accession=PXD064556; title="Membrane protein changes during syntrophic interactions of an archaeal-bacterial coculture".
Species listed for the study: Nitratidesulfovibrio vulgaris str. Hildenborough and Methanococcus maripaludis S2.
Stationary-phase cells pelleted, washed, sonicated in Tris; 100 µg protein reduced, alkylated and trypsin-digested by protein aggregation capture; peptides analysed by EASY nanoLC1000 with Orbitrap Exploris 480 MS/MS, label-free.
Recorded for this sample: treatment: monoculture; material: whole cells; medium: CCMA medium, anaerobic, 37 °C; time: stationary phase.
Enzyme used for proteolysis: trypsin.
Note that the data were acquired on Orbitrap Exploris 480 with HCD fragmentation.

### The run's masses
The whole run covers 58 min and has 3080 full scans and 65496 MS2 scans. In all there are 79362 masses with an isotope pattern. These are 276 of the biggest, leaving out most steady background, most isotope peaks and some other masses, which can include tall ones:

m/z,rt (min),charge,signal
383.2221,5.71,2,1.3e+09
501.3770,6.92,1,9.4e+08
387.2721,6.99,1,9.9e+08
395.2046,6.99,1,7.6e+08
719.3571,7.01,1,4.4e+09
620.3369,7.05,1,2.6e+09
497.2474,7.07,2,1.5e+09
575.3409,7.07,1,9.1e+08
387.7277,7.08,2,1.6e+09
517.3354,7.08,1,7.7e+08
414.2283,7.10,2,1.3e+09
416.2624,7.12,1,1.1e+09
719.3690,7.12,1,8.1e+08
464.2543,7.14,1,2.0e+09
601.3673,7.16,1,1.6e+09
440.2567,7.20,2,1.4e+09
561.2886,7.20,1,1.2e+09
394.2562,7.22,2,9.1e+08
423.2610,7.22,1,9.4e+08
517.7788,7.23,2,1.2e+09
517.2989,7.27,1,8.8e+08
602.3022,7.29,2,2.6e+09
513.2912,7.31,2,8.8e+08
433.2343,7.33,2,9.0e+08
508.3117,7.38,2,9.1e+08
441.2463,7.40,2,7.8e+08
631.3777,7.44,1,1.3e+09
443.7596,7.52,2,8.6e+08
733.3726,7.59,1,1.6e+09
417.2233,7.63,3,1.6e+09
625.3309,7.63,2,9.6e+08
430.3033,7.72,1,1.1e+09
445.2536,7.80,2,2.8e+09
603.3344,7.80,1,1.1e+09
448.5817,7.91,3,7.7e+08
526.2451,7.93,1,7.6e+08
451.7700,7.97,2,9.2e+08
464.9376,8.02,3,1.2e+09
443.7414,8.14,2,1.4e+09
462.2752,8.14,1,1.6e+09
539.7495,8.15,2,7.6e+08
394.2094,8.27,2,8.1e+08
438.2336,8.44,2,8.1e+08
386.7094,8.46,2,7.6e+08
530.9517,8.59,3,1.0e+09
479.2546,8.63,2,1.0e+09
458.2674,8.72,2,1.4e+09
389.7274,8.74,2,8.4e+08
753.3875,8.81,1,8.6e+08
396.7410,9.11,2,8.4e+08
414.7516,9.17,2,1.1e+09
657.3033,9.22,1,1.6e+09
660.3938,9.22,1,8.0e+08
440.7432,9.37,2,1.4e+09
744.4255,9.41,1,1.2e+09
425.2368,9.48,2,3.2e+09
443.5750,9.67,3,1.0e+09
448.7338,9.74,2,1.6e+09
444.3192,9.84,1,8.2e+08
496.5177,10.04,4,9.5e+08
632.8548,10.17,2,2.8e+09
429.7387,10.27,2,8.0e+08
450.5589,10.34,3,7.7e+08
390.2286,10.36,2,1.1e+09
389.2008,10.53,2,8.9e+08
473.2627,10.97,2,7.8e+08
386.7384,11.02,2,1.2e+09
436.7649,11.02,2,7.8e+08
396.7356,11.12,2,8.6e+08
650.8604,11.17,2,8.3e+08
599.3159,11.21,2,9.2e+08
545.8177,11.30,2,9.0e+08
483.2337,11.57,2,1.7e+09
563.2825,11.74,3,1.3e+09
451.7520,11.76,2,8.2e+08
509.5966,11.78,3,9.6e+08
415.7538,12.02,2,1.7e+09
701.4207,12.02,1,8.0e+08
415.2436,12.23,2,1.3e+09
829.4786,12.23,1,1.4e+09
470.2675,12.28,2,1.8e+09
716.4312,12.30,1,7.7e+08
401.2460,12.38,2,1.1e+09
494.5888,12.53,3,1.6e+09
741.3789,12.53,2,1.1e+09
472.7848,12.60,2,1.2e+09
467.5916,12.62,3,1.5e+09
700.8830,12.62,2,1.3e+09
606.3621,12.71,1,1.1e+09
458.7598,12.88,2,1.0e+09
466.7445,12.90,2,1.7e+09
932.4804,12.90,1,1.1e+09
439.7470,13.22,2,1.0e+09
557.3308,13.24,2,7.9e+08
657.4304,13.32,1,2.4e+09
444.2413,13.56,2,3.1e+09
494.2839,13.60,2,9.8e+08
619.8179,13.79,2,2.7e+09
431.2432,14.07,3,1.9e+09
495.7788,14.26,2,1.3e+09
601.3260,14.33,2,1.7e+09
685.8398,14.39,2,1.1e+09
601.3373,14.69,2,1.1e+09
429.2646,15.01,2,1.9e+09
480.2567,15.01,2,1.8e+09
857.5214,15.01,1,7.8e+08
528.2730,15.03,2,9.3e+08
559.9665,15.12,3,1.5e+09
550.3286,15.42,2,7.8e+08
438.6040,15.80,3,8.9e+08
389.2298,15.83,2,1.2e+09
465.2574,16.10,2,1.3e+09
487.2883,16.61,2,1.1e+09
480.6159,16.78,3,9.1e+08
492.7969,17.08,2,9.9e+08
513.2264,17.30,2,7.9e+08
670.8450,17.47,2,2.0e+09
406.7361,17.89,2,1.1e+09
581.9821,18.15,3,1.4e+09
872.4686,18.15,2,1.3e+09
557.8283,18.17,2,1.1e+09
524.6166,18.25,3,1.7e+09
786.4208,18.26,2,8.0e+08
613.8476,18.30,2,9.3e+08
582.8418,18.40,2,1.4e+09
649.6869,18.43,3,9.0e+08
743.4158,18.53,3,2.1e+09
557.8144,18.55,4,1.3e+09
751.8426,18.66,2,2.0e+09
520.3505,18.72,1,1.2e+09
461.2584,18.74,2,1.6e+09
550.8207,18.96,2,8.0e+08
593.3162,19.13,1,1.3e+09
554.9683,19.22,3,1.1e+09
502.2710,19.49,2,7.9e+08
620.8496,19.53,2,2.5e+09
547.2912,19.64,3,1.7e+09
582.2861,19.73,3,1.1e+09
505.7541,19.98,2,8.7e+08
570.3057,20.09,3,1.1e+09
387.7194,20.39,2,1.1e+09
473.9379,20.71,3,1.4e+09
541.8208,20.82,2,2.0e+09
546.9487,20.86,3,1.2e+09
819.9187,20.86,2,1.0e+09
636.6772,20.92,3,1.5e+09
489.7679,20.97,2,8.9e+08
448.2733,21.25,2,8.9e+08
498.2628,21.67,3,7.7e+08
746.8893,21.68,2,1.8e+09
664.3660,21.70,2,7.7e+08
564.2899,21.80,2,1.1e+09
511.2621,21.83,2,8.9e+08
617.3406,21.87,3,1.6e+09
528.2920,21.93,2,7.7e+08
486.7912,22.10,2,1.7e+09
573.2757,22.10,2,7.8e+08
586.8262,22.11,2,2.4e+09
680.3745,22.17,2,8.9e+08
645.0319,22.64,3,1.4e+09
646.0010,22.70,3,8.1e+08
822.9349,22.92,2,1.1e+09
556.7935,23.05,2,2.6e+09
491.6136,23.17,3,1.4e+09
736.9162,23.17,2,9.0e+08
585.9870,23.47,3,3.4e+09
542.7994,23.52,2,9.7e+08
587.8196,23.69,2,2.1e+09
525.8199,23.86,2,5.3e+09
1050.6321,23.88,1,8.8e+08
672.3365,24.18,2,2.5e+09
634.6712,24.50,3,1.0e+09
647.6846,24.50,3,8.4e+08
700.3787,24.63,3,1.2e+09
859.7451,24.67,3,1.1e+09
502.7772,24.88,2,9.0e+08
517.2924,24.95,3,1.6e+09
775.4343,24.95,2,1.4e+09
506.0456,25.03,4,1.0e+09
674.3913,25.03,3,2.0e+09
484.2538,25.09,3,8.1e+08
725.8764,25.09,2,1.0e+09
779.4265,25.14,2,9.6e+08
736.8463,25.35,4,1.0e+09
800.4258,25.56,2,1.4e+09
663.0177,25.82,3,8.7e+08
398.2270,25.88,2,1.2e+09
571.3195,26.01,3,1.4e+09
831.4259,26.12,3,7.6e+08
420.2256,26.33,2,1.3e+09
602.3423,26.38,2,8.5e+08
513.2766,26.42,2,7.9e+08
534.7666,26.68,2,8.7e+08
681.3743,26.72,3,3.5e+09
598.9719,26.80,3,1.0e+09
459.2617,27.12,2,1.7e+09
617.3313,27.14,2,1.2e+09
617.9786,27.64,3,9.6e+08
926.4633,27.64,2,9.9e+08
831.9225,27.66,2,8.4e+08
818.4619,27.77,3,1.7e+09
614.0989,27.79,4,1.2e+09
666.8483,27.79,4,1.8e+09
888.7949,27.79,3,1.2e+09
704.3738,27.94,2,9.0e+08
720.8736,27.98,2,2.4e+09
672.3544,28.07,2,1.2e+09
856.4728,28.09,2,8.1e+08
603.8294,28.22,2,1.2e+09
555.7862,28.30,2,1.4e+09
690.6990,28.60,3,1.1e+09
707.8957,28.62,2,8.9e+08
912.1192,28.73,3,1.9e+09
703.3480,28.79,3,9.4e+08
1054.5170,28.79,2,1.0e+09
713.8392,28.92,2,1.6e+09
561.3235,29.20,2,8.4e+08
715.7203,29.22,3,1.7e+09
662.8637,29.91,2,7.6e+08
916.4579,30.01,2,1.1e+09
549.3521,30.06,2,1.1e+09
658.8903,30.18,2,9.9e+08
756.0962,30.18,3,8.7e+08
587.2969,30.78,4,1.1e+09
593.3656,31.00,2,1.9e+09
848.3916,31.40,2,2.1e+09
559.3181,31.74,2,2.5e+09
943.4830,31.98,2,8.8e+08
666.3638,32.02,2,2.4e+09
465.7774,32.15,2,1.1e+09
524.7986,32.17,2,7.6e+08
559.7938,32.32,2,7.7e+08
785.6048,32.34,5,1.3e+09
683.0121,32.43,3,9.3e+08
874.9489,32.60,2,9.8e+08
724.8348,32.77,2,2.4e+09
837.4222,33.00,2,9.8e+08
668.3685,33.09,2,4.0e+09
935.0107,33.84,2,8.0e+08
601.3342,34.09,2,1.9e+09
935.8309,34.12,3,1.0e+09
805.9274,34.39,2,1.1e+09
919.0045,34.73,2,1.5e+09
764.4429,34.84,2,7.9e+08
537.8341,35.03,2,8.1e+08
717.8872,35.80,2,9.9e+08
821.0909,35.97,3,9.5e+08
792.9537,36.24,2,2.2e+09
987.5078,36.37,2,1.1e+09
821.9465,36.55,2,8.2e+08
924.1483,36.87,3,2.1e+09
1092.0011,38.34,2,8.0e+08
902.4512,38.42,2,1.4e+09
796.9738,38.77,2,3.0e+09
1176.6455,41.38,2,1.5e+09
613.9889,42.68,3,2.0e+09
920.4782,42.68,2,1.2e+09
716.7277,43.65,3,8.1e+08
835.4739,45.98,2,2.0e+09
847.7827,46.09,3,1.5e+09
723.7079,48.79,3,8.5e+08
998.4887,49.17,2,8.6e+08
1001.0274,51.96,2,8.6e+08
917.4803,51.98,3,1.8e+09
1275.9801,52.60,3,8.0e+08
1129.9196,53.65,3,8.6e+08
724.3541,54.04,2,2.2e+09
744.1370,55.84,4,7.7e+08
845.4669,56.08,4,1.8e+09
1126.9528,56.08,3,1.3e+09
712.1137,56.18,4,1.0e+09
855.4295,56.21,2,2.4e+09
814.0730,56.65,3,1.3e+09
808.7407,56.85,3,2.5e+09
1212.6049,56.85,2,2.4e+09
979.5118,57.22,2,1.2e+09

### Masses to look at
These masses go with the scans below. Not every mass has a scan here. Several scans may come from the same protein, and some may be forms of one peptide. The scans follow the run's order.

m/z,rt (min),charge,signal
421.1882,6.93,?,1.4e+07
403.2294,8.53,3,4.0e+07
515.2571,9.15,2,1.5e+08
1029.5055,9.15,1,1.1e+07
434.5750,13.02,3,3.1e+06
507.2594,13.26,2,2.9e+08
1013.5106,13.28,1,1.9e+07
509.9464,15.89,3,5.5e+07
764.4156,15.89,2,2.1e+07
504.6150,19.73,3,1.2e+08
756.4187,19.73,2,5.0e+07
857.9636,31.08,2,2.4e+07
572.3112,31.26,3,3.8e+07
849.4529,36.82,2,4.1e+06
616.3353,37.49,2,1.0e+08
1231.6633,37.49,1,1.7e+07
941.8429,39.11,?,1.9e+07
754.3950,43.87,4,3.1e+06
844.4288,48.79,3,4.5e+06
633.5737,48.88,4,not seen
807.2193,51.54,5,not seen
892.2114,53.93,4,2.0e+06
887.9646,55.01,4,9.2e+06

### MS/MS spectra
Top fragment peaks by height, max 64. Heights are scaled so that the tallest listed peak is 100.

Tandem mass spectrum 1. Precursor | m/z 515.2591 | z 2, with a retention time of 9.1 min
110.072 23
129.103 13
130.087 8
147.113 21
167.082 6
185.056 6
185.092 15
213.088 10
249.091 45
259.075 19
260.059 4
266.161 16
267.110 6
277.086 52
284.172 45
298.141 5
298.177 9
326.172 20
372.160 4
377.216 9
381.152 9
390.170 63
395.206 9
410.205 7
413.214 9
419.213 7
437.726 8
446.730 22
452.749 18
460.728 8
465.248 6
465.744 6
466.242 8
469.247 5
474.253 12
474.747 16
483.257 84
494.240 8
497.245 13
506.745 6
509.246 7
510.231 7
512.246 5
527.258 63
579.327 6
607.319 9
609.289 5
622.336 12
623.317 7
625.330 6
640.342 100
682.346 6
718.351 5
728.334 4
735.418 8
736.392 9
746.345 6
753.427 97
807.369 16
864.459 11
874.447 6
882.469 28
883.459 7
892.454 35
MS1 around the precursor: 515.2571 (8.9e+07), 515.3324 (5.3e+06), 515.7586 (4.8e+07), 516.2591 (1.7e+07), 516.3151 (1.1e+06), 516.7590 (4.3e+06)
Identified fragments: y1 at 147.113; y2 at 284.172; y3 at 413.214; y4 at 527.258; y5 at 640.342; y6 at 753.427; y6^2 at 377.216; y7 at 882.469; b2 at 277.086; b3 at 390.170; b6 at 746.345; y1-18 at 129.103; y1-17 at 130.087; y2-18 at 266.161; y3-18 at 395.206; y4-18 at 509.246; y4-17 at 510.231; y5-18 at 622.336; y5-17 at 623.317; y6-18 at 735.418; y7-18 at 864.459; b2-64 at 213.088; b2-18 at 259.075; b3-64 at 326.172; b3-18 at 372.160; b6-64 at 682.346; b6-18 at 728.334; a2 at 249.091; precursor-64^2 at 483.257; precursor-17^2 at 506.745; EH internal at 267.110; NEH internal at 381.152; INEH internal at 494.240; imm. H at 110.072
Match: M(+15.99)ELINEHK
Chance of being right: 99%

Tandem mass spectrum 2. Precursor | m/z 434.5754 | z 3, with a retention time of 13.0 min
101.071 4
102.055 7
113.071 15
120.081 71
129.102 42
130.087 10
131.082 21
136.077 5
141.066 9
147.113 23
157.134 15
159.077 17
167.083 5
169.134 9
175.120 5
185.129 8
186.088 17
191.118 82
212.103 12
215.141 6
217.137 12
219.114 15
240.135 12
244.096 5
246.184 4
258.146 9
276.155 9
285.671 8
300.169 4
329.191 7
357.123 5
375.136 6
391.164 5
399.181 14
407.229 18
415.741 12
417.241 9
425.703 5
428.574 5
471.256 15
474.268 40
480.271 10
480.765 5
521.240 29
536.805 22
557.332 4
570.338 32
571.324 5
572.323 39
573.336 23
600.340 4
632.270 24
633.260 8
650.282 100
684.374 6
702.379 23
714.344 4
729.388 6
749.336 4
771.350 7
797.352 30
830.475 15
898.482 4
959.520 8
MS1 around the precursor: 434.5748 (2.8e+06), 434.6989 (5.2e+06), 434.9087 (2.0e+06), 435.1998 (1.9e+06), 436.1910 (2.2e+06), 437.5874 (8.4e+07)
Identified fragments: y1 at 147.113; y2 at 246.184; y5 at 474.268; y6 at 573.336; y7 at 702.379; y8 at 830.475; y8^2 at 415.741; y9 at 959.520; y10^2 at 536.805; y11^2 at 572.323; b2 at 159.077; b6 at 600.340; y1-18 at 129.102; y1-17 at 130.087; y7-18 at 684.374; y8-17^2 at 407.229; y9-18^2 at 471.256; b2-18 at 141.066; b3-18 at 212.103; a2 at 131.082; precursor-18^3 at 428.574; imm. E at 102.055
Match: GTALEKEVGGNVK
Chance of being right: 99%

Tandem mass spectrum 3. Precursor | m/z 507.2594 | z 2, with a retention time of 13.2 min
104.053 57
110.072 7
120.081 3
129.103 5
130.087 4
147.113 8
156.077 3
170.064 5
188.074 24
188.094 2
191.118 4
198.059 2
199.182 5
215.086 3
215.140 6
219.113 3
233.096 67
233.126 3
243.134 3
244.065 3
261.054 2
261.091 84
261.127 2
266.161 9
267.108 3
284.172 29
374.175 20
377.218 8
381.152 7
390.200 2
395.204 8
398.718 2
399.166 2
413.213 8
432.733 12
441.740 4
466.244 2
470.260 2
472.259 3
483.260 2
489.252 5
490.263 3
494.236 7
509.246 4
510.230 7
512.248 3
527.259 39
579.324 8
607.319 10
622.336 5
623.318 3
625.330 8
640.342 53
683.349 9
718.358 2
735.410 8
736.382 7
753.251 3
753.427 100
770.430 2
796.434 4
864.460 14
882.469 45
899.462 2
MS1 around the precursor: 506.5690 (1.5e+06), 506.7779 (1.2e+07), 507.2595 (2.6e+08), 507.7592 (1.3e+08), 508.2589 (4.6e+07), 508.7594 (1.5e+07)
Compared with scan 1, the neutral mass is about 16.00 Da lighter. Shared peaks include scan 1's y1, y2, y3, y4, y5, y6, y6^2 and y7. Moved by the same mass: that scan's b2 to 261.091, b3 to 374.175.
Identified fragments: y1 at 147.113; y2 at 284.172; y3 at 413.213; y4 at 527.259; y5 at 640.342; y6 at 753.427; y6^2 at 377.218; y7 at 882.469; y7^2 at 441.740; b2 at 261.091; b3 at 374.175; y1-18 at 129.103; y1-17 at 130.087; y2-18 at 266.161; y3-18 at 395.204; y4-18 at 509.246; y4-17 at 510.230; y5-18 at 622.336; y5-17 at 623.318; y6-18 at 735.410; y7-18 at 864.460; y7-18^2 at 432.733; a2 at 233.096; EL-28 internal at 215.140; EL internal at 243.134; EH internal at 267.108; NEH internal at 381.152; ELIN internal at 470.260; INEH internal at 494.236; imm. M at 104.053; imm. H at 110.072
Match: MELINEHK
Chance of being right: 99%

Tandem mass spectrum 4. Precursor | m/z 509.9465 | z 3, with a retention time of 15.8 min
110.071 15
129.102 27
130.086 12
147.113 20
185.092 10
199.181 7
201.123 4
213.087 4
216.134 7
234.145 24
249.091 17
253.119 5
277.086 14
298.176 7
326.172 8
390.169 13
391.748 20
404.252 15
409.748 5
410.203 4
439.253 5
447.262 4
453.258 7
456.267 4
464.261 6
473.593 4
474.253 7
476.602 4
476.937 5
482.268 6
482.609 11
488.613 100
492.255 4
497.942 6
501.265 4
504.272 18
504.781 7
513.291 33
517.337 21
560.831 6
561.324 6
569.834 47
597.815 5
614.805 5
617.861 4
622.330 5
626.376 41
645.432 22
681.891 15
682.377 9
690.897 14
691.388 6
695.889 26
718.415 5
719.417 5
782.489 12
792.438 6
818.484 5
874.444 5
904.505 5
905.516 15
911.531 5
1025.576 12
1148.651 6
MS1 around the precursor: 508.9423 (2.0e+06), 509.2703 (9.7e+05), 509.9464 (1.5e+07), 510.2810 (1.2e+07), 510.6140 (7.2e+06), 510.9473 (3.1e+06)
Relative to scan 1, the neutral mass is about 498.31 Da heavier. Shared peaks include that scan's b2, b3 and y1. Moved by the same mass, divided by the ion's charge: scan 1's y2 to 782.489 (y7 here), y3 to 911.531 (y8 here), y4 to 1025.576 (y9 here), y6^2 to 626.376 (y11^2 here).
Identified fragments: y1 at 147.113; y2 at 234.145; y4 at 404.252; y5 at 517.337; y6 at 645.432; y7 at 782.489; y7^2 at 391.748; y8 at 911.531; y8^2 at 456.267; y9 at 1025.576; y9^2 at 513.291; y10^2 at 569.834; y11^2 at 626.376; y12^2 at 690.897; b2 at 277.086; b3 at 390.169; y1-18 at 129.102; y1-17 at 130.086; y2-18 at 216.134; y8-18^2 at 447.262; y9-17^2 at 504.781; y10-18^2 at 560.831; y10-17^2 at 561.324; y11-17^2 at 617.861; y12-18^2 at 681.891; b2-64 at 213.087; b3-64 at 326.172; b4-64 at 439.253; a2 at 249.091; precursor-64^3 at 488.613; precursor-17^3 at 504.272; IS internal at 201.123; imm. H at 110.071
Match: M(+15.99)ELINEHKIGISK
Chance of being right: 99%

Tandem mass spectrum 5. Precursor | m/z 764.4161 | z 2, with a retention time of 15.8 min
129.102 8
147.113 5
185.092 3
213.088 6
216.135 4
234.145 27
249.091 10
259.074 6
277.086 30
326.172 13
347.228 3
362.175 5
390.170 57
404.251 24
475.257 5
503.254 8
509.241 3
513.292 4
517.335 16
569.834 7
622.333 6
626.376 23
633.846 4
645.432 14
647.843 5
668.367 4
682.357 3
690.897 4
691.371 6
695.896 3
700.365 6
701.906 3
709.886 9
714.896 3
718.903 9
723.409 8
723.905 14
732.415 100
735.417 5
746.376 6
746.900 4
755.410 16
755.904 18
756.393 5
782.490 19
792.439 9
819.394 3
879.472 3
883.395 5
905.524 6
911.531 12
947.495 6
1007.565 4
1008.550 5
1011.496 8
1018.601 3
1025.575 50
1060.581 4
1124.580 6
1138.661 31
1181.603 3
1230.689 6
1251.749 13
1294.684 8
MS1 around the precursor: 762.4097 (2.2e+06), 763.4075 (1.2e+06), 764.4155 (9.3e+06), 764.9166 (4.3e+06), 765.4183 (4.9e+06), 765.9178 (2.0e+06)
The same neutral mass as scan 4, at another charge and at about the same time. The peaks in common include that scan's y6, y7, y8, y9, y9^2, y10^2, y11^2 and y12^2.
Identified fragments: y1 at 147.113; y2 at 234.145; y3 at 347.228; y4 at 404.251; y5 at 517.335; y6 at 645.432; y7 at 782.490; y8 at 911.531; y9 at 1025.575; y9^2 at 513.292; y10 at 1138.661; y10^2 at 569.834; y11 at 1251.749; y11^2 at 626.376; y12^2 at 690.897; b2 at 277.086; b3 at 390.170; b4 at 503.254; b7 at 883.395; b8 at 1011.496; b9 at 1124.580; b10 at 1181.603; b11 at 1294.684; b11^2 at 647.843; y1-18 at 129.102; y2-18 at 216.135; y9-18 at 1007.565; y9-17 at 1008.550; b2-64 at 213.088; b2-18 at 259.074; b3-64 at 326.172; b8-64 at 947.495; b9-64 at 1060.581; b11-64 at 1230.689; b12-18^2 at 682.357; a2 at 249.091; a3 at 362.175; a4 at 475.257; precursor-64^2 at 732.415; precursor-18^2 at 755.410; precursor-17^2 at 755.904
Match: M(+15.99)ELINEHKIGISK
Chance of being right: 99%

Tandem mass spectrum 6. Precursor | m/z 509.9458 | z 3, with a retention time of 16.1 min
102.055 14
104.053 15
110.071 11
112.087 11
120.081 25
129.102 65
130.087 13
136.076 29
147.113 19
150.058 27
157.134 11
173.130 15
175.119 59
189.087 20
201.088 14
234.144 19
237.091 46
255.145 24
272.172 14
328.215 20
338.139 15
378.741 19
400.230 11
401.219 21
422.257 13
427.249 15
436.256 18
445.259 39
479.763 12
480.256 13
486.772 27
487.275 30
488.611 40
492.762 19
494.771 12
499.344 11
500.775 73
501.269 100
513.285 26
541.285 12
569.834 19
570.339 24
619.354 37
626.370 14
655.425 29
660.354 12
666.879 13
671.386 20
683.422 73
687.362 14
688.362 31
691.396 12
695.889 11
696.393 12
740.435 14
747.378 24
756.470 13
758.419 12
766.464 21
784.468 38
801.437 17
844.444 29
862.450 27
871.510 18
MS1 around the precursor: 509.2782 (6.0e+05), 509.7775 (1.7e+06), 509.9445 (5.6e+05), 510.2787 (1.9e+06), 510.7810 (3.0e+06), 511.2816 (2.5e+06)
Same neutral mass as scan 5, in a different charge state and at about the same time. Recurring here: scan 5's y1, y2, y9^2, y10^2 and y11^2.
Identified fragments: y1 at 147.113; y2 at 234.144; y9^2 at 513.285; y10^2 at 569.834; y11^2 at 626.370; y1-18 at 129.102; y1-17 at 130.087; precursor-64^3 at 488.611; imm. E at 102.055; imm. M at 104.053; imm. H at 110.071; y10^2 isotope at 570.339
Match: M(+15.99)ELINEHKIGISK
Chance of being right: 90%

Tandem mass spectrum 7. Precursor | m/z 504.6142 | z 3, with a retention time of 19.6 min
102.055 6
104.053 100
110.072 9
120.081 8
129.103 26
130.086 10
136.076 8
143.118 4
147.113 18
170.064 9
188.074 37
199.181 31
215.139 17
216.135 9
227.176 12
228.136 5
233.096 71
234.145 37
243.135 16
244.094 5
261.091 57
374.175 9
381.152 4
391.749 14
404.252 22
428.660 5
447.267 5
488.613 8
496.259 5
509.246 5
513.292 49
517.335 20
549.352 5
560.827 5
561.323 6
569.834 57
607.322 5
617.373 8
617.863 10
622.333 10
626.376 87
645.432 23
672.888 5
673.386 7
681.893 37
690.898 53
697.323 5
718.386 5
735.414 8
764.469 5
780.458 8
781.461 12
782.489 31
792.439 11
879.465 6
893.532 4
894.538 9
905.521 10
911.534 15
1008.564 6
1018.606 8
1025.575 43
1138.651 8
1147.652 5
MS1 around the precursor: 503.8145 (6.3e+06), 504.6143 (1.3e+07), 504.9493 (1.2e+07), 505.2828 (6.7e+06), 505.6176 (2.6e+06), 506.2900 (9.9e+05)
Compared with scan 6, the neutral mass is about 15.99 Da lighter. Recurring here: that scan's y1, y2, y9^2, y10^2 and y11^2.
Identified fragments: y1 at 147.113; y2 at 234.145; y4 at 404.252; y5 at 517.335; y6 at 645.432; y7 at 782.489; y7^2 at 391.749; y8 at 911.534; y9 at 1025.575; y9^2 at 513.292; y10 at 1138.651; y10^2 at 569.834; y11^2 at 626.376; y12^2 at 690.898; b2 at 261.091; b3 at 374.175; y1-18 at 129.103; y1-17 at 130.086; y2-18 at 216.135; y8-18^2 at 447.267; y10-18^2 at 560.827; y10-17^2 at 561.323; y11-18^2 at 617.373; y11-17^2 at 617.863; y12-18^2 at 681.893; a2 at 233.096; LI-28 internal at 199.181; EL-28 internal at 215.139; LI internal at 227.176; IN internal at 228.136; EL internal at 243.135; NE internal at 244.094; NEH internal at 381.152; NEHK internal at 509.246; imm. E at 102.055; imm. M at 104.053; imm. H at 110.072
Match: MELINEHKIGISK
Chance of being right: 99%

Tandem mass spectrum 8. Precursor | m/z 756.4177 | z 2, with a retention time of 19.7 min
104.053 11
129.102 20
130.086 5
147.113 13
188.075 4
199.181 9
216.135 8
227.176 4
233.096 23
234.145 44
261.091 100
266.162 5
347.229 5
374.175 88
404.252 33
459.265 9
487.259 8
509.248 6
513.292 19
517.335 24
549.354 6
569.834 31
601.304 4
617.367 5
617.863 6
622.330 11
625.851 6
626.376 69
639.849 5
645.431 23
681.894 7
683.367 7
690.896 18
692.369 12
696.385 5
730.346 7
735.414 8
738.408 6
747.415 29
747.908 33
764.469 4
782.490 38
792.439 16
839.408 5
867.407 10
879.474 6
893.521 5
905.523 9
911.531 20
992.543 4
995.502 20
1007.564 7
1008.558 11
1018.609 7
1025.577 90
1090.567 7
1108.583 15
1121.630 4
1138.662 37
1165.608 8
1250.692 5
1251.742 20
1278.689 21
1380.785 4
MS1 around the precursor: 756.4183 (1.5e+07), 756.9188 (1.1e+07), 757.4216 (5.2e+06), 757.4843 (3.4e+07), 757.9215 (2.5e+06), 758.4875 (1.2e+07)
Same neutral mass as scan 7, at another charge and at about the same time. Recurring here: that scan's y7, y8, y9, y9^2, y10, y10^2, y11^2 and y12^2.
Identified fragments: y1 at 147.113; y2 at 234.145; y3 at 347.229; y4 at 404.252; y5 at 517.335; y6 at 645.431; y7 at 782.490; y8 at 911.531; y9 at 1025.577; y9^2 at 513.292; y10 at 1138.662; y10^2 at 569.834; y11 at 1251.742; y11^2 at 626.376; y12 at 1380.785; y12^2 at 690.896; b2 at 261.091; b3 at 374.175; b4 at 487.259; b5 at 601.304; b6 at 730.346; b7 at 867.407; b8 at 995.502; b9 at 1108.583; b10 at 1165.608; b11 at 1278.689; b11^2 at 639.849; b12^2 at 683.367; y1-18 at 129.102; y1-17 at 130.086; y2-18 at 216.135; y8-18 at 893.521; y9-18 at 1007.564; y9-17 at 1008.558; y10-17 at 1121.630; y11-18^2 at 617.367; y11-17^2 at 617.863; y12-18^2 at 681.894; b9-18 at 1090.567; a2 at 233.096; a4 at 459.265; a7 at 839.408; a11 at 1250.692; precursor-18^2 at 747.415; precursor-17^2 at 747.908; LI-28 internal at 199.181; LI internal at 227.176; HK internal at 266.162; NEHK internal at 509.248; imm. M at 104.053
Match: MELINEHKIGISK
Chance of being right: 99%

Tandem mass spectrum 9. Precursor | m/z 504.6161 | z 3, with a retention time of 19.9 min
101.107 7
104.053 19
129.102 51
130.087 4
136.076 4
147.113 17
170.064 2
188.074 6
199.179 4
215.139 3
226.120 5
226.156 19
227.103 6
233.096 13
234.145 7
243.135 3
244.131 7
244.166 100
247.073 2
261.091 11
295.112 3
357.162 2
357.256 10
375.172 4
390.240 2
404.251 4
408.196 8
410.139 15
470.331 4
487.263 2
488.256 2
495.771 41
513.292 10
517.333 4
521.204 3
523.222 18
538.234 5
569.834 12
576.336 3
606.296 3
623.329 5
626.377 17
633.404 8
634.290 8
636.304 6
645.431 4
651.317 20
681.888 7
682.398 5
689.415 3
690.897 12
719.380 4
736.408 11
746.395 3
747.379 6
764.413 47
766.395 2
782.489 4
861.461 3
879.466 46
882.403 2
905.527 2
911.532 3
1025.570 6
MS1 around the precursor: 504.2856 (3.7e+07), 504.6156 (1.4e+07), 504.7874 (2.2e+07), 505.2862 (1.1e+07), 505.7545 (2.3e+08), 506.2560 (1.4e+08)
Same neutral mass as scan 8, in a different charge state and at about the same time. Recurring here: scan 8's y6, y7, y8, y9, y9^2, y10^2, y11^2 and y12^2.
Identified fragments: y1 at 147.113; y2 at 234.145; y4 at 404.251; y5 at 517.333; y6 at 645.431; y7 at 782.489; y8 at 911.532; y9 at 1025.570; y9^2 at 513.292; y10^2 at 569.834; y11^2 at 626.377; y12^2 at 690.897; b2 at 261.091; b4 at 487.263; y1-18 at 129.102; y1-17 at 130.087; y12-18^2 at 681.888; a2 at 233.096; imm. K at 101.107; imm. M at 104.053
Match: MELINEHKIGISK
Chance of being right: 99%
Likely also present: KDMYLLPK (2+, m/z 504.29): b2 at 244.131; y2 at 244.166; b3 at 375.172; y4 at 470.331; b4 at 538.234; b5 at 651.317; b7 at 861.461; y7 at 879.466

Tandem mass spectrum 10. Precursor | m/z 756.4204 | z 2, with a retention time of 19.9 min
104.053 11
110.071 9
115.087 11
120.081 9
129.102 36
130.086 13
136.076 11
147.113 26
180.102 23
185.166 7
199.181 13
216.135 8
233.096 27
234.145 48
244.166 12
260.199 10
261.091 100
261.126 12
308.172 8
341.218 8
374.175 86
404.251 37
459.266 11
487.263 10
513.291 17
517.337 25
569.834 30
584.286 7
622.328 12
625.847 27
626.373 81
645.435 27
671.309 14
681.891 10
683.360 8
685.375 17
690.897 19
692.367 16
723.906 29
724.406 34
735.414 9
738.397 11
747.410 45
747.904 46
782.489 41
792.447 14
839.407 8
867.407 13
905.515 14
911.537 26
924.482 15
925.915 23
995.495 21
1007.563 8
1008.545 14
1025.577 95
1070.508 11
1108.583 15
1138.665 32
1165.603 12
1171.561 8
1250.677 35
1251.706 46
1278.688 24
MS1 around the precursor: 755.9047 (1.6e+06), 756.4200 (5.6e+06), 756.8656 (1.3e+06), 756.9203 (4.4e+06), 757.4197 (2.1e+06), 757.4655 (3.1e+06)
Same neutral mass as scan 9, in a different charge state and at about the same time. The peaks in common include scan 9's y6, y7, y8, y9, y9^2, y10^2, y11^2 and y12^2.
Identified fragments: y1 at 147.113; y2 at 234.145; y4 at 404.251; y5 at 517.337; y6 at 645.435; y7 at 782.489; y8 at 911.537; y9 at 1025.577; y9^2 at 513.291; y10 at 1138.665; y10^2 at 569.834; y11^2 at 626.373; y12^2 at 690.897; b2 at 261.091; b3 at 374.175; b4 at 487.263; b7 at 867.407; b8 at 995.495; b9 at 1108.583; b10 at 1165.603; b11 at 1278.688; b12^2 at 683.360; y1-18 at 129.102; y1-17 at 130.086; y2-18 at 216.135; y9-18 at 1007.563; y9-17 at 1008.545; y12-18^2 at 681.891; a2 at 233.096; a4 at 459.266; a7 at 839.407; precursor-18^2 at 747.410; precursor-17^2 at 747.904; LIN internal at 341.218; imm. M at 104.053; imm. H at 110.071
Match: MELINEHKIGISK
Chance of being right: 99%

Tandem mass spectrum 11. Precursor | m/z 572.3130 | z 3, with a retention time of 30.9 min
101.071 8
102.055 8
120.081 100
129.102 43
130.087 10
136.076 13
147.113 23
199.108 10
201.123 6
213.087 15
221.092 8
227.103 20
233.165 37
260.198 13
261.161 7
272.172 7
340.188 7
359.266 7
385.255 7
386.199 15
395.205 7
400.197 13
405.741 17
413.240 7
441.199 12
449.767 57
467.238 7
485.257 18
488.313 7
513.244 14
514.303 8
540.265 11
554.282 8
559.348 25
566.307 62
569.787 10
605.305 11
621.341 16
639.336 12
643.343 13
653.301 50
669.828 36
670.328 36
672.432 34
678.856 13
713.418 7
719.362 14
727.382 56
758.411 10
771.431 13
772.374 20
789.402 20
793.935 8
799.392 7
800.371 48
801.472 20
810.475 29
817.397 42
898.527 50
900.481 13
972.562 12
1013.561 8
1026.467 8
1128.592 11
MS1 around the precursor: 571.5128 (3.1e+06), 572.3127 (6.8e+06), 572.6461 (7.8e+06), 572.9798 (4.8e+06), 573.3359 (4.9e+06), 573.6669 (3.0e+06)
Identified fragments: y1 at 147.113; y2 at 260.198; y3 at 359.266; y4 at 488.313; y5 at 559.348; y6 at 672.432; y7 at 801.472; y8 at 898.527; y8^2 at 449.767; y13^2 at 758.411; y14^2 at 793.935; b6 at 670.328; b7 at 817.397; y1-18 at 129.102; y1-17 at 130.087; b4-17 at 467.238; b6-17 at 653.301; b7-18 at 799.392; b7-17 at 800.371; b7-18^2 at 400.197; b9-17 at 1026.467; b9-18^2 at 513.244; b10-18^2 at 569.787; b11-18^2 at 605.305; b12-18^2 at 669.828; b13-18^2 at 719.362; a1 at 101.071; a7 at 789.402; precursor-18^3 at 566.307; PE-28 internal at 199.108; PE internal at 227.103; PEI internal at 340.188; IAEV internal at 413.240; PEIAE internal at 540.265; PEIAEV internal at 639.336; imm. E at 102.055; imm. F at 120.081
Match: QAQREGFPEIAEVLK
Chance of being right: 99%

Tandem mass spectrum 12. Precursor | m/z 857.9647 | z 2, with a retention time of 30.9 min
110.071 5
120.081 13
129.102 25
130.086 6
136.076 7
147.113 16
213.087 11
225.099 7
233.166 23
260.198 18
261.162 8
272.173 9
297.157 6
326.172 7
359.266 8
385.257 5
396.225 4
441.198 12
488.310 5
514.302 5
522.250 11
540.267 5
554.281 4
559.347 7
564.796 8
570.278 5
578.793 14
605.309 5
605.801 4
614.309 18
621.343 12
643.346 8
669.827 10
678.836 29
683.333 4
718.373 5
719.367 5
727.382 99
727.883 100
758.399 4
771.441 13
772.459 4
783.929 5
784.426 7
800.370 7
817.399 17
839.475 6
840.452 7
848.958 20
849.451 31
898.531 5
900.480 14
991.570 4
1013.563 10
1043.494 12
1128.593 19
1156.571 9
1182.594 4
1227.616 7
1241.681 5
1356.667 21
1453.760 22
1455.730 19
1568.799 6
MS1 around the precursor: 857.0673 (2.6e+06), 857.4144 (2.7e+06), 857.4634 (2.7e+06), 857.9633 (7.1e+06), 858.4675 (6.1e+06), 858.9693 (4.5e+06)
Same neutral mass as scan 11, in a different charge state and at about the same time. Recurring here: scan 11's b7, y1, y2, y3, y4, y5 and y8.
Identified fragments: y1 at 147.113; y2 at 260.198; y3 at 359.266; y4 at 488.310; y5 at 559.347; y8 at 898.531; b7 at 817.399; b9 at 1043.494; b9^2 at 522.250; b10 at 1156.571; b10^2 at 578.793; b11 at 1227.616; b11^2 at 614.309; b12 at 1356.667; b12^2 at 678.836; b13 at 1455.730; b14 at 1568.799; y1-18 at 129.102; y1-17 at 130.086; y9-18^2 at 514.302; b7-17 at 800.370; b10-17^2 at 570.278; b11-18^2 at 605.309; b11-17^2 at 605.801; b12-18^2 at 669.827; b13-18^2 at 719.367; precursor-18^2 at 848.958; precursor-17^2 at 849.451; PEIAE internal at 540.267; imm. F at 120.081
Match: QAQREGFPEIAEVLK
Chance of being right: 99%

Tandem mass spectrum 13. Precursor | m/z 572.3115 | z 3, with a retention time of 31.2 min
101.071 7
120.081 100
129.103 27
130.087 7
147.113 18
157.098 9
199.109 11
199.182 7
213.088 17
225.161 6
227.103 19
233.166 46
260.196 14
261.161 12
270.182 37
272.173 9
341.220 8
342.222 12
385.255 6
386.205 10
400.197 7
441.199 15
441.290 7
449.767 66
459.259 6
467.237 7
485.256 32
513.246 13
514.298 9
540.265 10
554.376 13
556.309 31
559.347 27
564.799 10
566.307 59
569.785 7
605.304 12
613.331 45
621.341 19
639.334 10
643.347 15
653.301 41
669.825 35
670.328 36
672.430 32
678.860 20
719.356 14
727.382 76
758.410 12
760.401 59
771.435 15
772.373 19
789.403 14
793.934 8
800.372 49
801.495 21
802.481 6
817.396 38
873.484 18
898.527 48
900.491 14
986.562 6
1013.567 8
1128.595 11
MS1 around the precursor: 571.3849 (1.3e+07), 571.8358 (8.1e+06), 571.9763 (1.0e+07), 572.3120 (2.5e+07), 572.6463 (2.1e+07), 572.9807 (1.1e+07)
Same neutral mass as scan 12, in a different charge state and at about the same time. Shared peaks include that scan's b7, y1, y2, y5 and y8.
Identified fragments: y1 at 147.113; y2 at 260.196; y5 at 559.347; y6 at 672.430; y8 at 898.527; y8^2 at 449.767; y13^2 at 758.410; y14^2 at 793.934; b6 at 670.328; b7 at 817.396; y1-18 at 129.103; y1-17 at 130.087; y9-18^2 at 514.298; b4-17 at 467.237; b6-17 at 653.301; b7-17 at 800.372; b7-18^2 at 400.197; b9-18^2 at 513.246; b10-18^2 at 569.785; b11-18^2 at 605.304; b12-18^2 at 669.825; b13-18^2 at 719.356; a1 at 101.071; a7 at 789.403; precursor-18^3 at 566.307; PE-28 internal at 199.109; PE internal at 227.103; PEIAE internal at 540.265; PEIAEV internal at 639.334; imm. F at 120.081
Match: QAQREGFPEIAEVLK
Chance of being right: 99%
Likely also present: GVLLFGPPGTGK (2+, m/z 571.83): b2 at 157.098; b3 at 270.182; y5 at 459.259; y6 at 556.309; y7 at 613.331; y8 at 760.401; y9 at 873.484; y10 at 986.562

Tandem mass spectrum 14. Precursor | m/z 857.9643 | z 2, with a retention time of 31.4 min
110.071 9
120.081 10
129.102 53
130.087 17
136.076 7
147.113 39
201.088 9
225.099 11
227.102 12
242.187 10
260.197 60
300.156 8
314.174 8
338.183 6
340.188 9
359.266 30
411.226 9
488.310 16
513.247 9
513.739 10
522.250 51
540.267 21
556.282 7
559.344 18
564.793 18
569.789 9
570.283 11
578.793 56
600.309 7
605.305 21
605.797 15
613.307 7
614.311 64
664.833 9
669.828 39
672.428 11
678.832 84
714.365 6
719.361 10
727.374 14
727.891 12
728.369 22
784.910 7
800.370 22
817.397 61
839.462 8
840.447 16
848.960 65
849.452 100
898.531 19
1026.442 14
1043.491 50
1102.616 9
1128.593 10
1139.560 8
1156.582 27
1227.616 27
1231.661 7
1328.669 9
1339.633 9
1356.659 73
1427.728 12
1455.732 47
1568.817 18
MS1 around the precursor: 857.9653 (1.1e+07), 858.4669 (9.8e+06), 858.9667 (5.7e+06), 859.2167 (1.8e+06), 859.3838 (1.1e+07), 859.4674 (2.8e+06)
Same precursor as scan 12 and at about the same time. Recurring here: scan 12's b13, b14, y1, y2, y3, y4, y5 and y8.
Identified fragments: y1 at 147.113; y2 at 260.197; y3 at 359.266; y4 at 488.310; y5 at 559.344; y6 at 672.428; y8 at 898.531; y10 at 1102.616; y11 at 1231.661; b5 at 613.307; b7 at 817.397; b9 at 1043.491; b9^2 at 522.250; b10 at 1156.582; b10^2 at 578.793; b11 at 1227.616; b11^2 at 614.311; b12 at 1356.659; b12^2 at 678.832; b13 at 1455.732; b13^2 at 728.369; b14 at 1568.817; b14^2 at 784.910; y1-18 at 129.102; y1-17 at 130.087; y2-18 at 242.187; b7-17 at 800.370; b9-18^2 at 513.247; b9-17^2 at 513.739; b10-17 at 1139.560; b10-18^2 at 569.789; b10-17^2 at 570.283; b11-18^2 at 605.305; b11-17^2 at 605.797; b12-17 at 1339.633; b12-18^2 at 669.828; b13-18^2 at 719.361; a12 at 1328.669; a13 at 1427.728; precursor-18^2 at 848.960; precursor-17^2 at 849.452; AE internal at 201.088; PE internal at 227.102; AEV internal at 300.156; EIA internal at 314.174; PEI internal at 340.188; PEIA internal at 411.226; PEIAE internal at 540.267; imm. F at 120.081
Match: QAQREGFPEIAEVLK
Chance of being right: 99%

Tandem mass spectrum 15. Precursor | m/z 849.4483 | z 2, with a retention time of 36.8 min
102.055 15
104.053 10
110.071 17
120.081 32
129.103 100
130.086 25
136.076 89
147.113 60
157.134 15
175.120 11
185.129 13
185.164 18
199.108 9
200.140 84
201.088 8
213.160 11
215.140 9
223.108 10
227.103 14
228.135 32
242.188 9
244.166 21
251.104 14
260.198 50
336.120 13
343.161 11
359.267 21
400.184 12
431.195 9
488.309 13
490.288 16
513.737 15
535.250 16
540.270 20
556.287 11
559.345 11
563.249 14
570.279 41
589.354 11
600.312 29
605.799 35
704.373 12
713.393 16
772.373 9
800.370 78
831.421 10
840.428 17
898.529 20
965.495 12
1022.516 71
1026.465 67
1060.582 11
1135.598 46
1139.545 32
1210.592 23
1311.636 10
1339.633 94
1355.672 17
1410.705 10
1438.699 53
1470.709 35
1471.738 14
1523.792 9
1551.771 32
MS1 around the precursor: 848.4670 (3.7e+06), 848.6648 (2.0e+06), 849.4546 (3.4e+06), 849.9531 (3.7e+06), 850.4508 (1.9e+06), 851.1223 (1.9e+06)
Relative to scan 13, this peptide measures about 17.03 Da lighter. Recurring here: that scan's y1, y2, y5 and y8. Moved by the same mass: scan 13's b7 to 800.370.
Identified fragments: y1 at 147.113; y2 at 260.198; y3 at 359.267; y4 at 488.309; y5 at 559.345; y8 at 898.529; b7 at 800.370; b9 at 1026.465; b9^2 at 513.737; b10 at 1139.545; b10^2 at 570.279; b11 at 1210.592; b11^2 at 605.799; b12 at 1339.633; b13 at 1438.699; b14 at 1551.771; y1-18 at 129.103; y1-17 at 130.086; y2-18 at 242.188; a7 at 772.373; a12 at 1311.636; a13 at 1410.705; a14 at 1523.792; IA-28 internal at 157.134; IA internal at 185.129; VL-28 internal at 185.164; PE-28 internal at 199.108; AE internal at 201.088; VL internal at 213.160; PE internal at 227.103; EGFP internal at 431.195; PEIAE internal at 540.270; imm. E at 102.055; imm. F at 120.081
Match: (-17.03)-QAQREGFPEIAEVLK
Chance of being right: 99%
Likely also present: NIDGYIGNFDVTLEK (2+, m/z 849.42): b2 at 228.135; b3 at 343.161; b4 at 400.184; y4 at 490.288; b5 at 563.249; y5 at 589.354; y8 at 965.495; y9 at 1022.516; y10 at 1135.598; y13 at 1470.709

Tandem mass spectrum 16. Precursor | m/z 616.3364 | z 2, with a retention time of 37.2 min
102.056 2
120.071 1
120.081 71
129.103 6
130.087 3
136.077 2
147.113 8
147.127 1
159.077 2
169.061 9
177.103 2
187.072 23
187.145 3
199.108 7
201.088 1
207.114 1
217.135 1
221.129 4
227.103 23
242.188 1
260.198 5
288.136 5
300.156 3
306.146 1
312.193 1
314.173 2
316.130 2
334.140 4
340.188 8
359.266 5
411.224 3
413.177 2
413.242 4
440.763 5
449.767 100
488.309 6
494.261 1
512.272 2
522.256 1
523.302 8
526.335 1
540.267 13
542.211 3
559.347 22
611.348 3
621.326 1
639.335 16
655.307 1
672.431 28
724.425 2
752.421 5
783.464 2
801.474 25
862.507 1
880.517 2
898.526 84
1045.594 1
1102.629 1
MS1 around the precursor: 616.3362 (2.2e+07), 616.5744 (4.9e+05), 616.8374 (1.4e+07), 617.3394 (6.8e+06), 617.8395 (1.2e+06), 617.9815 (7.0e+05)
Against scan 13, the neutral mass is about 483.25 Da lighter. The peaks in common include that scan's y1, y2, y5, y6, y8 and y8^2. Moved by the same mass: scan 13's b6 to 187.072 (b2 here), b7 to 334.140 (b3 here).
Identified fragments: y1 at 147.113; y2 at 260.198; y3 at 359.266; y4 at 488.309; y5 at 559.347; y6 at 672.431; y7 at 801.474; y8 at 898.526; y8^2 at 449.767; y9 at 1045.594; y9^2 at 523.302; b2 at 187.072; b3 at 334.140; y1-18 at 129.103; y1-17 at 130.087; y2-18 at 242.188; y7-18 at 783.464; y8-18 at 880.517; y8-18^2 at 440.763; b2-18 at 169.061; b3-18 at 316.130; b6-18 at 655.307; a1 at 102.056; a2 at 159.077; a3 at 306.146; PE-28 internal at 199.108; AE internal at 201.088; PE internal at 227.103; AEV internal at 300.156; EIA internal at 314.173; PEI internal at 340.188; PEIA internal at 411.224; IAEV internal at 413.242; PEIAE internal at 540.267; PEIAEV internal at 639.335; imm. F at 120.081
Match: EGFPEIAEVLK
Chance of being right: 99%

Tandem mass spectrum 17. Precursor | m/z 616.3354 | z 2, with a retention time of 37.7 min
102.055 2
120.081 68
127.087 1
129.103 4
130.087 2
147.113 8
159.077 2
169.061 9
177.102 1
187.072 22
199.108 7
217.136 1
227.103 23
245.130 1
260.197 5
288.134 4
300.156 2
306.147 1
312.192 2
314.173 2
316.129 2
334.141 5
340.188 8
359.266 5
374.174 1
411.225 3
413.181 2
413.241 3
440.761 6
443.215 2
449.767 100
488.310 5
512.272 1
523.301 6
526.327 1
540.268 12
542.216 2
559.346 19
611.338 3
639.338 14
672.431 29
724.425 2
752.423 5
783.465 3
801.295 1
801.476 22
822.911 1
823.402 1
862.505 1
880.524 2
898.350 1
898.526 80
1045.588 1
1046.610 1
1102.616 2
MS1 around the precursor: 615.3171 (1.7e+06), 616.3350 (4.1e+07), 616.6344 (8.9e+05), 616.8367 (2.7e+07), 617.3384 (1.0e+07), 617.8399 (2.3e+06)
Same precursor as scan 16. Recurring here: that scan's y4, y5, y6, y7, y8, y8^2, y9 and y9^2.
Identified fragments: y1 at 147.113; y2 at 260.197; y3 at 359.266; y4 at 488.310; y5 at 559.346; y6 at 672.431; y7 at 801.476; y8 at 898.526; y8^2 at 449.767; y9 at 1045.588; y9^2 at 523.301; y10 at 1102.616; b2 at 187.072; b3 at 334.141; y1-18 at 129.103; y1-17 at 130.087; y7-18 at 783.465; y8-18 at 880.524; y8-18^2 at 440.761; b2-18 at 169.061; b3-18 at 316.129; b4-18 at 413.181; a1 at 102.055; a2 at 159.077; a3 at 306.147; PE-28 internal at 199.108; FP-28 internal at 217.136; PE internal at 227.103; FP internal at 245.130; AEV internal at 300.156; EIA internal at 314.173; PEI internal at 340.188; FPE internal at 374.174; PEIA internal at 411.225; IAEV internal at 413.241; EIAE internal at 443.215; PEIAE internal at 540.268; PEIAEV internal at 639.338; imm. F at 120.081
Match: EGFPEIAEVLK
Chance of being right: 99%

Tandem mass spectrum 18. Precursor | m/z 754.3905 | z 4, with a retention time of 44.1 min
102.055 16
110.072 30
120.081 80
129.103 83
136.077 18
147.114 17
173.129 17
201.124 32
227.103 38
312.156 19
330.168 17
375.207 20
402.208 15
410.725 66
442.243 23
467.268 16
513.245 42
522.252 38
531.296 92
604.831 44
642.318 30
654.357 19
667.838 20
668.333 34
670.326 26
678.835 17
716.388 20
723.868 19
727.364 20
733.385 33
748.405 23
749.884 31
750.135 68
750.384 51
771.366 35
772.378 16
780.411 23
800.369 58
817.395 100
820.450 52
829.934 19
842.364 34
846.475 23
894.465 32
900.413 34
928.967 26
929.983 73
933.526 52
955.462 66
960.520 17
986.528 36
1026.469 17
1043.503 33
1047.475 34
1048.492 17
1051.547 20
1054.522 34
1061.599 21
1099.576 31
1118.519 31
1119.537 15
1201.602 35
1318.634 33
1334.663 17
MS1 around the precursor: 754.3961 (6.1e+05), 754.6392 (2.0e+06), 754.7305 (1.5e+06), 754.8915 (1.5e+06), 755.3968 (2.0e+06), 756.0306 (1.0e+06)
Against scan 11, the neutral mass is about 1299.62 Da heavier. Shared peaks include that scan's b6, b7 and y1. Moved by the same mass, divided by the ion's charge: scan 11's y8^2 to 1099.576 (y20^2 here).
Identified fragments: y1 at 147.114; y4 at 442.243; y6 at 642.318; y7 at 771.366; y8 at 900.413; y9 at 1047.475; y10 at 1118.519; y12 at 1318.634; y13^2 at 723.868; y14^2 at 780.411; y16^2 at 894.465; y17^2 at 929.983; y18^2 at 986.528; y20^2 at 1099.576; y20^3 at 733.385; b6 at 670.326; b7 at 817.395; b9 at 1043.503; b9^2 at 522.252; b12^2 at 678.835; y1-18 at 129.103; b7-17 at 800.369; b9-17 at 1026.469; b9-18^2 at 513.245; precursor-18^4 at 749.884; precursor-17^4 at 750.135; SI-28 internal at 173.129; SI internal at 201.124; PE internal at 227.103; imm. E at 102.055; imm. H at 110.072; imm. F at 120.081; precursor-17^4 isotope at 750.384
Match: QAQREGFPEIAEVLKSIAFEEAEHASK
Chance of being right: 99%
Likely also present: HRIIDNAIQFVIDMNAYTK (3+, m/z 754.73): b7 at 820.450; b8 at 933.526; y8 at 955.462; y9 at 1054.522; y10 at 1201.602

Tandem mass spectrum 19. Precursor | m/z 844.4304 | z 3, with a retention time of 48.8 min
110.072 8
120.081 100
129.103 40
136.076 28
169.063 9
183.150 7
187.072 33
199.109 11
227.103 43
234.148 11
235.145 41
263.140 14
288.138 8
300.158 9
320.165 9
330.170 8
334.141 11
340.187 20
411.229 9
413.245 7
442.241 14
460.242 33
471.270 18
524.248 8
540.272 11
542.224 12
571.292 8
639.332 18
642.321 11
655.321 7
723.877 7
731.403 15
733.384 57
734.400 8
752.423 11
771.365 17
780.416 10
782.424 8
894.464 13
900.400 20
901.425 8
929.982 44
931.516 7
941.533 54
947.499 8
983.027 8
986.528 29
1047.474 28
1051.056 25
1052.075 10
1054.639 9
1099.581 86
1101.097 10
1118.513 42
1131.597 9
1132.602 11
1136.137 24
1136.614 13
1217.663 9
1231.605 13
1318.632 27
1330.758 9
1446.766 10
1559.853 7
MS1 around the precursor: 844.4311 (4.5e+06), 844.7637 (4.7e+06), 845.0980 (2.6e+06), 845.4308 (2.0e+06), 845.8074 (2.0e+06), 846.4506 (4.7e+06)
Compared with scan 18, the neutral mass is about 483.26 Da lighter. Recurring here: that scan's y12, y13^2, y14^2, y16^2, y17^2, y18^2, y20^2 and y20^3. Shifted by that mass: scan 18's b7 to 334.141 (b3 here).
Identified fragments: y2 at 234.148; y4 at 442.241; y5 at 571.292; y6 at 642.321; y7 at 771.365; y8 at 900.400; y9 at 1047.474; y9^2 at 524.248; y10 at 1118.513; y11 at 1231.605; y12 at 1318.632; y13^2 at 723.877; y14^2 at 780.416; y16^2 at 894.464; y17^2 at 929.982; y18^2 at 986.528; y19^2 at 1051.056; y20^2 at 1099.581; y20^3 at 733.384; b2 at 187.072; b3 at 334.141; y1-18 at 129.103; b2-18 at 169.063; b5-18 at 542.224; b6-18 at 655.321; b14-17^2 at 734.400; PE-28 internal at 199.109; PE internal at 227.103; AEV internal at 300.158; PEI internal at 340.187; PEIAE internal at 540.272; PEIAEV internal at 639.332; imm. H at 110.072; imm. F at 120.081
Match: EGFPEIAEVLKSIAFEEAEHASK
Chance of being right: 99%

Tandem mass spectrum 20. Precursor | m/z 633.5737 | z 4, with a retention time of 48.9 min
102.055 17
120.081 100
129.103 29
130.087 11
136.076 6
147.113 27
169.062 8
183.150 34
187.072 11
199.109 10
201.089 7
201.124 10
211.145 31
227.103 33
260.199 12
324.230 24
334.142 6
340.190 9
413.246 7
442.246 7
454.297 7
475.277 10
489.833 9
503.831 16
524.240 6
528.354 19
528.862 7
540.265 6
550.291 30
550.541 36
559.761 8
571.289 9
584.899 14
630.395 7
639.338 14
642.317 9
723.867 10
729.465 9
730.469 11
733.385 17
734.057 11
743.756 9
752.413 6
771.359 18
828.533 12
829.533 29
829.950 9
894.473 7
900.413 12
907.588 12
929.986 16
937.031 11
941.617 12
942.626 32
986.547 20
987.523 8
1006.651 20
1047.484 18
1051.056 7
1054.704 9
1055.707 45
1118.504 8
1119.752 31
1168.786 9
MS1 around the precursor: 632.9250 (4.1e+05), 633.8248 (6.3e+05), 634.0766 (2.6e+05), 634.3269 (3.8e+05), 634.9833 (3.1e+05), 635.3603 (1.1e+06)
The same neutral mass as scan 19, at another charge and at about the same time. Recurring here: scan 19's y9, y9^2, y10, y13^2, y16^2, y17^2, y19^2 and y20^3.
Identified fragments: y1 at 147.113; y4 at 442.246; y5 at 571.289; y6 at 642.317; y7 at 771.359; y8 at 900.413; y9 at 1047.484; y9^2 at 524.240; y10 at 1118.504; y10^2 at 559.761; y13^2 at 723.867; y15^2 at 829.950; y16^2 at 894.473; y17^2 at 929.986; y19^2 at 1051.056; y20^3 at 733.385; y20^4 at 550.291; b2 at 187.072; b3 at 334.142; y1-18 at 129.103; y1-17 at 130.087; b2-18 at 169.062; a1 at 102.055; PEI internal at 340.190; PEIAE internal at 540.265; PEIAEV internal at 639.338; imm. F at 120.081; y20^4 isotope at 550.541
Match: EGFPEIAEVLKSIAFEEAEHASK
Chance of being right: 99%

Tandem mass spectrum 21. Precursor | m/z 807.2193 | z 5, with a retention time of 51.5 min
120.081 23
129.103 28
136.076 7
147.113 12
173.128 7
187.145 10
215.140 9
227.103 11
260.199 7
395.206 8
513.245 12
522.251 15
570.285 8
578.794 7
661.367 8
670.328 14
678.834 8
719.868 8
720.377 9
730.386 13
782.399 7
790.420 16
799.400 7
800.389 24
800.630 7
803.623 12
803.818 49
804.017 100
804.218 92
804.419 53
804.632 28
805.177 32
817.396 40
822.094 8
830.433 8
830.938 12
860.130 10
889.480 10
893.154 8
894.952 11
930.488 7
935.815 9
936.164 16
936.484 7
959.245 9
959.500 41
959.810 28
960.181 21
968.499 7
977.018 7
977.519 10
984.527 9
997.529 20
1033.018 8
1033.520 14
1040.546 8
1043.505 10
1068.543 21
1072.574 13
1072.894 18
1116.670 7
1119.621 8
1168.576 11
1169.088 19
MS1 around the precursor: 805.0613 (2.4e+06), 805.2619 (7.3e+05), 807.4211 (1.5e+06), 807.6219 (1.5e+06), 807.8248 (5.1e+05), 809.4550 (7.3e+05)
Relative to scan 18, the neutral mass is about 1017.53 Da heavier. Recurring here: scan 18's b6, b7, b9, b9^2, b12^2 and y1. Shifted by that mass, divided by the ion's charge: scan 18's y20^3 to 1072.574 (y29^3 here).
Identified fragments: y1 at 147.113; y2 at 260.199; y6 at 661.367; y7 at 790.420; y8 at 889.480; y13^2 at 730.386; y15^2 at 830.433; y16^2 at 894.952; y18^2 at 1033.018; y19^2 at 1068.543; y21^2 at 1168.576; y22^3 at 822.094; y25^3 at 935.815; y26^3 at 959.500; y29^3 at 1072.574; b6 at 670.328; b7 at 817.396; b9 at 1043.505; b9^2 at 522.251; b10^2 at 578.794; b12^2 at 678.834; b18^2 at 984.527; y1-18 at 129.103; b7-18 at 799.400; b9-18^2 at 513.245; b10-17^2 at 570.285; precursor-18^5 at 803.623; precursor-17^5 at 803.818; imm. F at 120.081; precursor-17^5 isotope at 804.017; precursor-17^5 2nd isotope at 804.218; precursor-17^5 3rd isotope at 804.419; y15^2 isotope at 830.938; y18^2 isotope at 1033.520
Match: QAQREGFPEIAEVLKSIAFEEAEHASKFVEMNGVIK
Chance of being right: 99%

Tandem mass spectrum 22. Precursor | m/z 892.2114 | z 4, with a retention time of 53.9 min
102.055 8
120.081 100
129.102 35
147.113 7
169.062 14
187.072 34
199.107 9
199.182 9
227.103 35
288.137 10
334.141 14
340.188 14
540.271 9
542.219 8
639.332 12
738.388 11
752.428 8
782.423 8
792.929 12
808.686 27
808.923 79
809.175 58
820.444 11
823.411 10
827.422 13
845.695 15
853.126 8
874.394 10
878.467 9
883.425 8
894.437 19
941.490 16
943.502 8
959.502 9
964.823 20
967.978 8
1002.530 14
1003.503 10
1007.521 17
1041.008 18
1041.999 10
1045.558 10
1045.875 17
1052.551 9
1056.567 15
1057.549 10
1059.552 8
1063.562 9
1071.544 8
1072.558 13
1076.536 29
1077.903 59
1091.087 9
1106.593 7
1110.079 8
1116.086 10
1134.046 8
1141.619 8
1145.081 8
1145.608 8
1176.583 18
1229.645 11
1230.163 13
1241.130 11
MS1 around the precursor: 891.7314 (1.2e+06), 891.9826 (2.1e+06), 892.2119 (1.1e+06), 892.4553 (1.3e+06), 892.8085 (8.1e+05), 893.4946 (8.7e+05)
Identified fragments: y1 at 147.113; y9 at 1052.551; y13^2 at 738.388; y18^2 at 1041.008; y19^2 at 1076.536; y21^2 at 1176.583; y22^3 at 827.422; y26^3 at 964.823; y27^3 at 1002.530; y28^3 at 1045.558; y29^3 at 1077.903; b2 at 187.072; b3 at 334.141; y1-18 at 129.102; y16-17^2 at 894.437; b2-18 at 169.062; b5-18 at 542.219; a1 at 102.055; PEI internal at 340.188; PEIAE internal at 540.271; PEIAEV internal at 639.332; imm. F at 120.081
Match: EGFPEIAEVLKSIAFEEAEHASKFVEM(+15.99)NGVIK as its M+1 isotope
Chance of being right: 90%

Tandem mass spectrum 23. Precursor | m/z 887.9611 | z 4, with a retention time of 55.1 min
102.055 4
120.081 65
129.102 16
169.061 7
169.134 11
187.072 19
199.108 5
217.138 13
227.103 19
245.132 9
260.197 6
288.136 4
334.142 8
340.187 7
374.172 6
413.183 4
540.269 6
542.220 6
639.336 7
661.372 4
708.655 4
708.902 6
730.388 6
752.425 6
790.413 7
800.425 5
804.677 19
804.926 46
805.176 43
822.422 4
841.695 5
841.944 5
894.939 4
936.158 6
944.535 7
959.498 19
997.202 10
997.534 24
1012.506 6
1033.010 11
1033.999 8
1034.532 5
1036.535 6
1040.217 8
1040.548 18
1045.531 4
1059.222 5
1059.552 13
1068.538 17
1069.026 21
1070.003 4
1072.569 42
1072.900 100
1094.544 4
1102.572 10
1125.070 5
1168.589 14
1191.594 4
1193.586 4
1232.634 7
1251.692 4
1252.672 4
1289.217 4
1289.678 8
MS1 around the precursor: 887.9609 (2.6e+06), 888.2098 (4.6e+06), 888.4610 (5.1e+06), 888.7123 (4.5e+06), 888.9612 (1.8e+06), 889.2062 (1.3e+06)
Against scan 21, the neutral mass is about 483.24 Da lighter. Recurring here: that scan's y7, y13^2, y16^2, y18^2, y19^2, y21^2, y26^3 and y29^3. Shifted by that mass: scan 21's b7 to 334.142 (b3 here).
Identified fragments: y2 at 260.197; y6 at 661.372; y7 at 790.413; y9 at 1036.535; y11 at 1251.692; y13^2 at 730.388; y16^2 at 894.939; y18^2 at 1033.010; y19^2 at 1068.538; y20^2 at 1125.070; y21^2 at 1168.589; y22^2 at 1232.634; y26^3 at 959.498; y27^3 at 997.202; y28^3 at 1040.217; y29^3 at 1072.569; y29^4 at 804.677; b2 at 187.072; b3 at 334.142; b19^2 at 1045.531; y1-18 at 129.102; b2-18 at 169.061; b4-18 at 413.183; b5-18 at 542.220; a1 at 102.055; PEI internal at 340.187; FPE internal at 374.172; PEIAE internal at 540.269; PEIAEV internal at 639.336; imm. F at 120.081; y29^4 isotope at 804.926; y29^4 2nd isotope at 805.176; y27^3 isotope at 997.534; y28^3 isotope at 1040.548; y29^3 isotope at 1072.900
Match: EGFPEIAEVLKSIAFEEAEHASKFVEMNGVIK
Chance of being right: 99%

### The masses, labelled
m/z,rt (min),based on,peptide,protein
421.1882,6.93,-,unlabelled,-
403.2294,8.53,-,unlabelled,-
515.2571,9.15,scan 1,M(+15.99)ELINEHK,Rubrerythrin (Q6LY55)
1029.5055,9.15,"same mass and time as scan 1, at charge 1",M(+15.99)ELINEHK,Rubrerythrin (Q6LY55)
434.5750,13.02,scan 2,GTALEKEVGGNVK,Rubrerythrin (Q6LY55)
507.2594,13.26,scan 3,MELINEHK,Rubrerythrin (Q6LY55)
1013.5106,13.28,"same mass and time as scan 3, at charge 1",MELINEHK,Rubrerythrin (Q6LY55)
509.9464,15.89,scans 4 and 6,M(+15.99)ELINEHKIGISK,Rubrerythrin (Q6LY55)
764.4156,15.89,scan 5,M(+15.99)ELINEHKIGISK,Rubrerythrin (Q6LY55)
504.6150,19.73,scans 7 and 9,MELINEHKIGISK,Rubrerythrin (Q6LY55)
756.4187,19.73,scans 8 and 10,MELINEHKIGISK,Rubrerythrin (Q6LY55)
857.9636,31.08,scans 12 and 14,QAQREGFPEIAEVLK,Rubrerythrin (Q6LY55)
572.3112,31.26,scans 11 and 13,QAQREGFPEIAEVLK,Rubrerythrin (Q6LY55)
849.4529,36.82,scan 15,(-17.03)-QAQREGFPEIAEVLK,Rubrerythrin (Q6LY55)
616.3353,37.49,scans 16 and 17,EGFPEIAEVLK,Rubrerythrin (Q6LY55)
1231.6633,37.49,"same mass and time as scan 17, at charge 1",EGFPEIAEVLK,Rubrerythrin (Q6LY55)
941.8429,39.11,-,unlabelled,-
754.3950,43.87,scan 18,QAQREGFPEIAEVLKSIAFEEAEHASK,Rubrerythrin (Q6LY55)
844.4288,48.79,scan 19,EGFPEIAEVLKSIAFEEAEHASK,Rubrerythrin (Q6LY55)
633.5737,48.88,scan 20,EGFPEIAEVLKSIAFEEAEHASK,Rubrerythrin (Q6LY55)
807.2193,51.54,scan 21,QAQREGFPEIAEVLKSIAFEEAEHASKFVEMNGVIK,Rubrerythrin (Q6LY55)
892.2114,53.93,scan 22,EGFPEIAEVLKSIAFEEAEHASKFVEM(+15.99)NGVIK as its M+1 isotope,Rubrerythrin (Q6LY55)
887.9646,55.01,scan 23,EGFPEIAEVLKSIAFEEAEHASKFVEMNGVIK,Rubrerythrin (Q6LY55)

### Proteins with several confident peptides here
- Scans 1, 2, 3, 4, 5, 6, 7, 8, 9, 10, 11, 12, 13, 14, 15, 16, 17, 18, 19, 20, 21, 22 and 23: 9 peptides of Rubrerythrin (MMP1136, Q6LY55). These scans cover residues 1-26 and 41-76 of its 139 residues.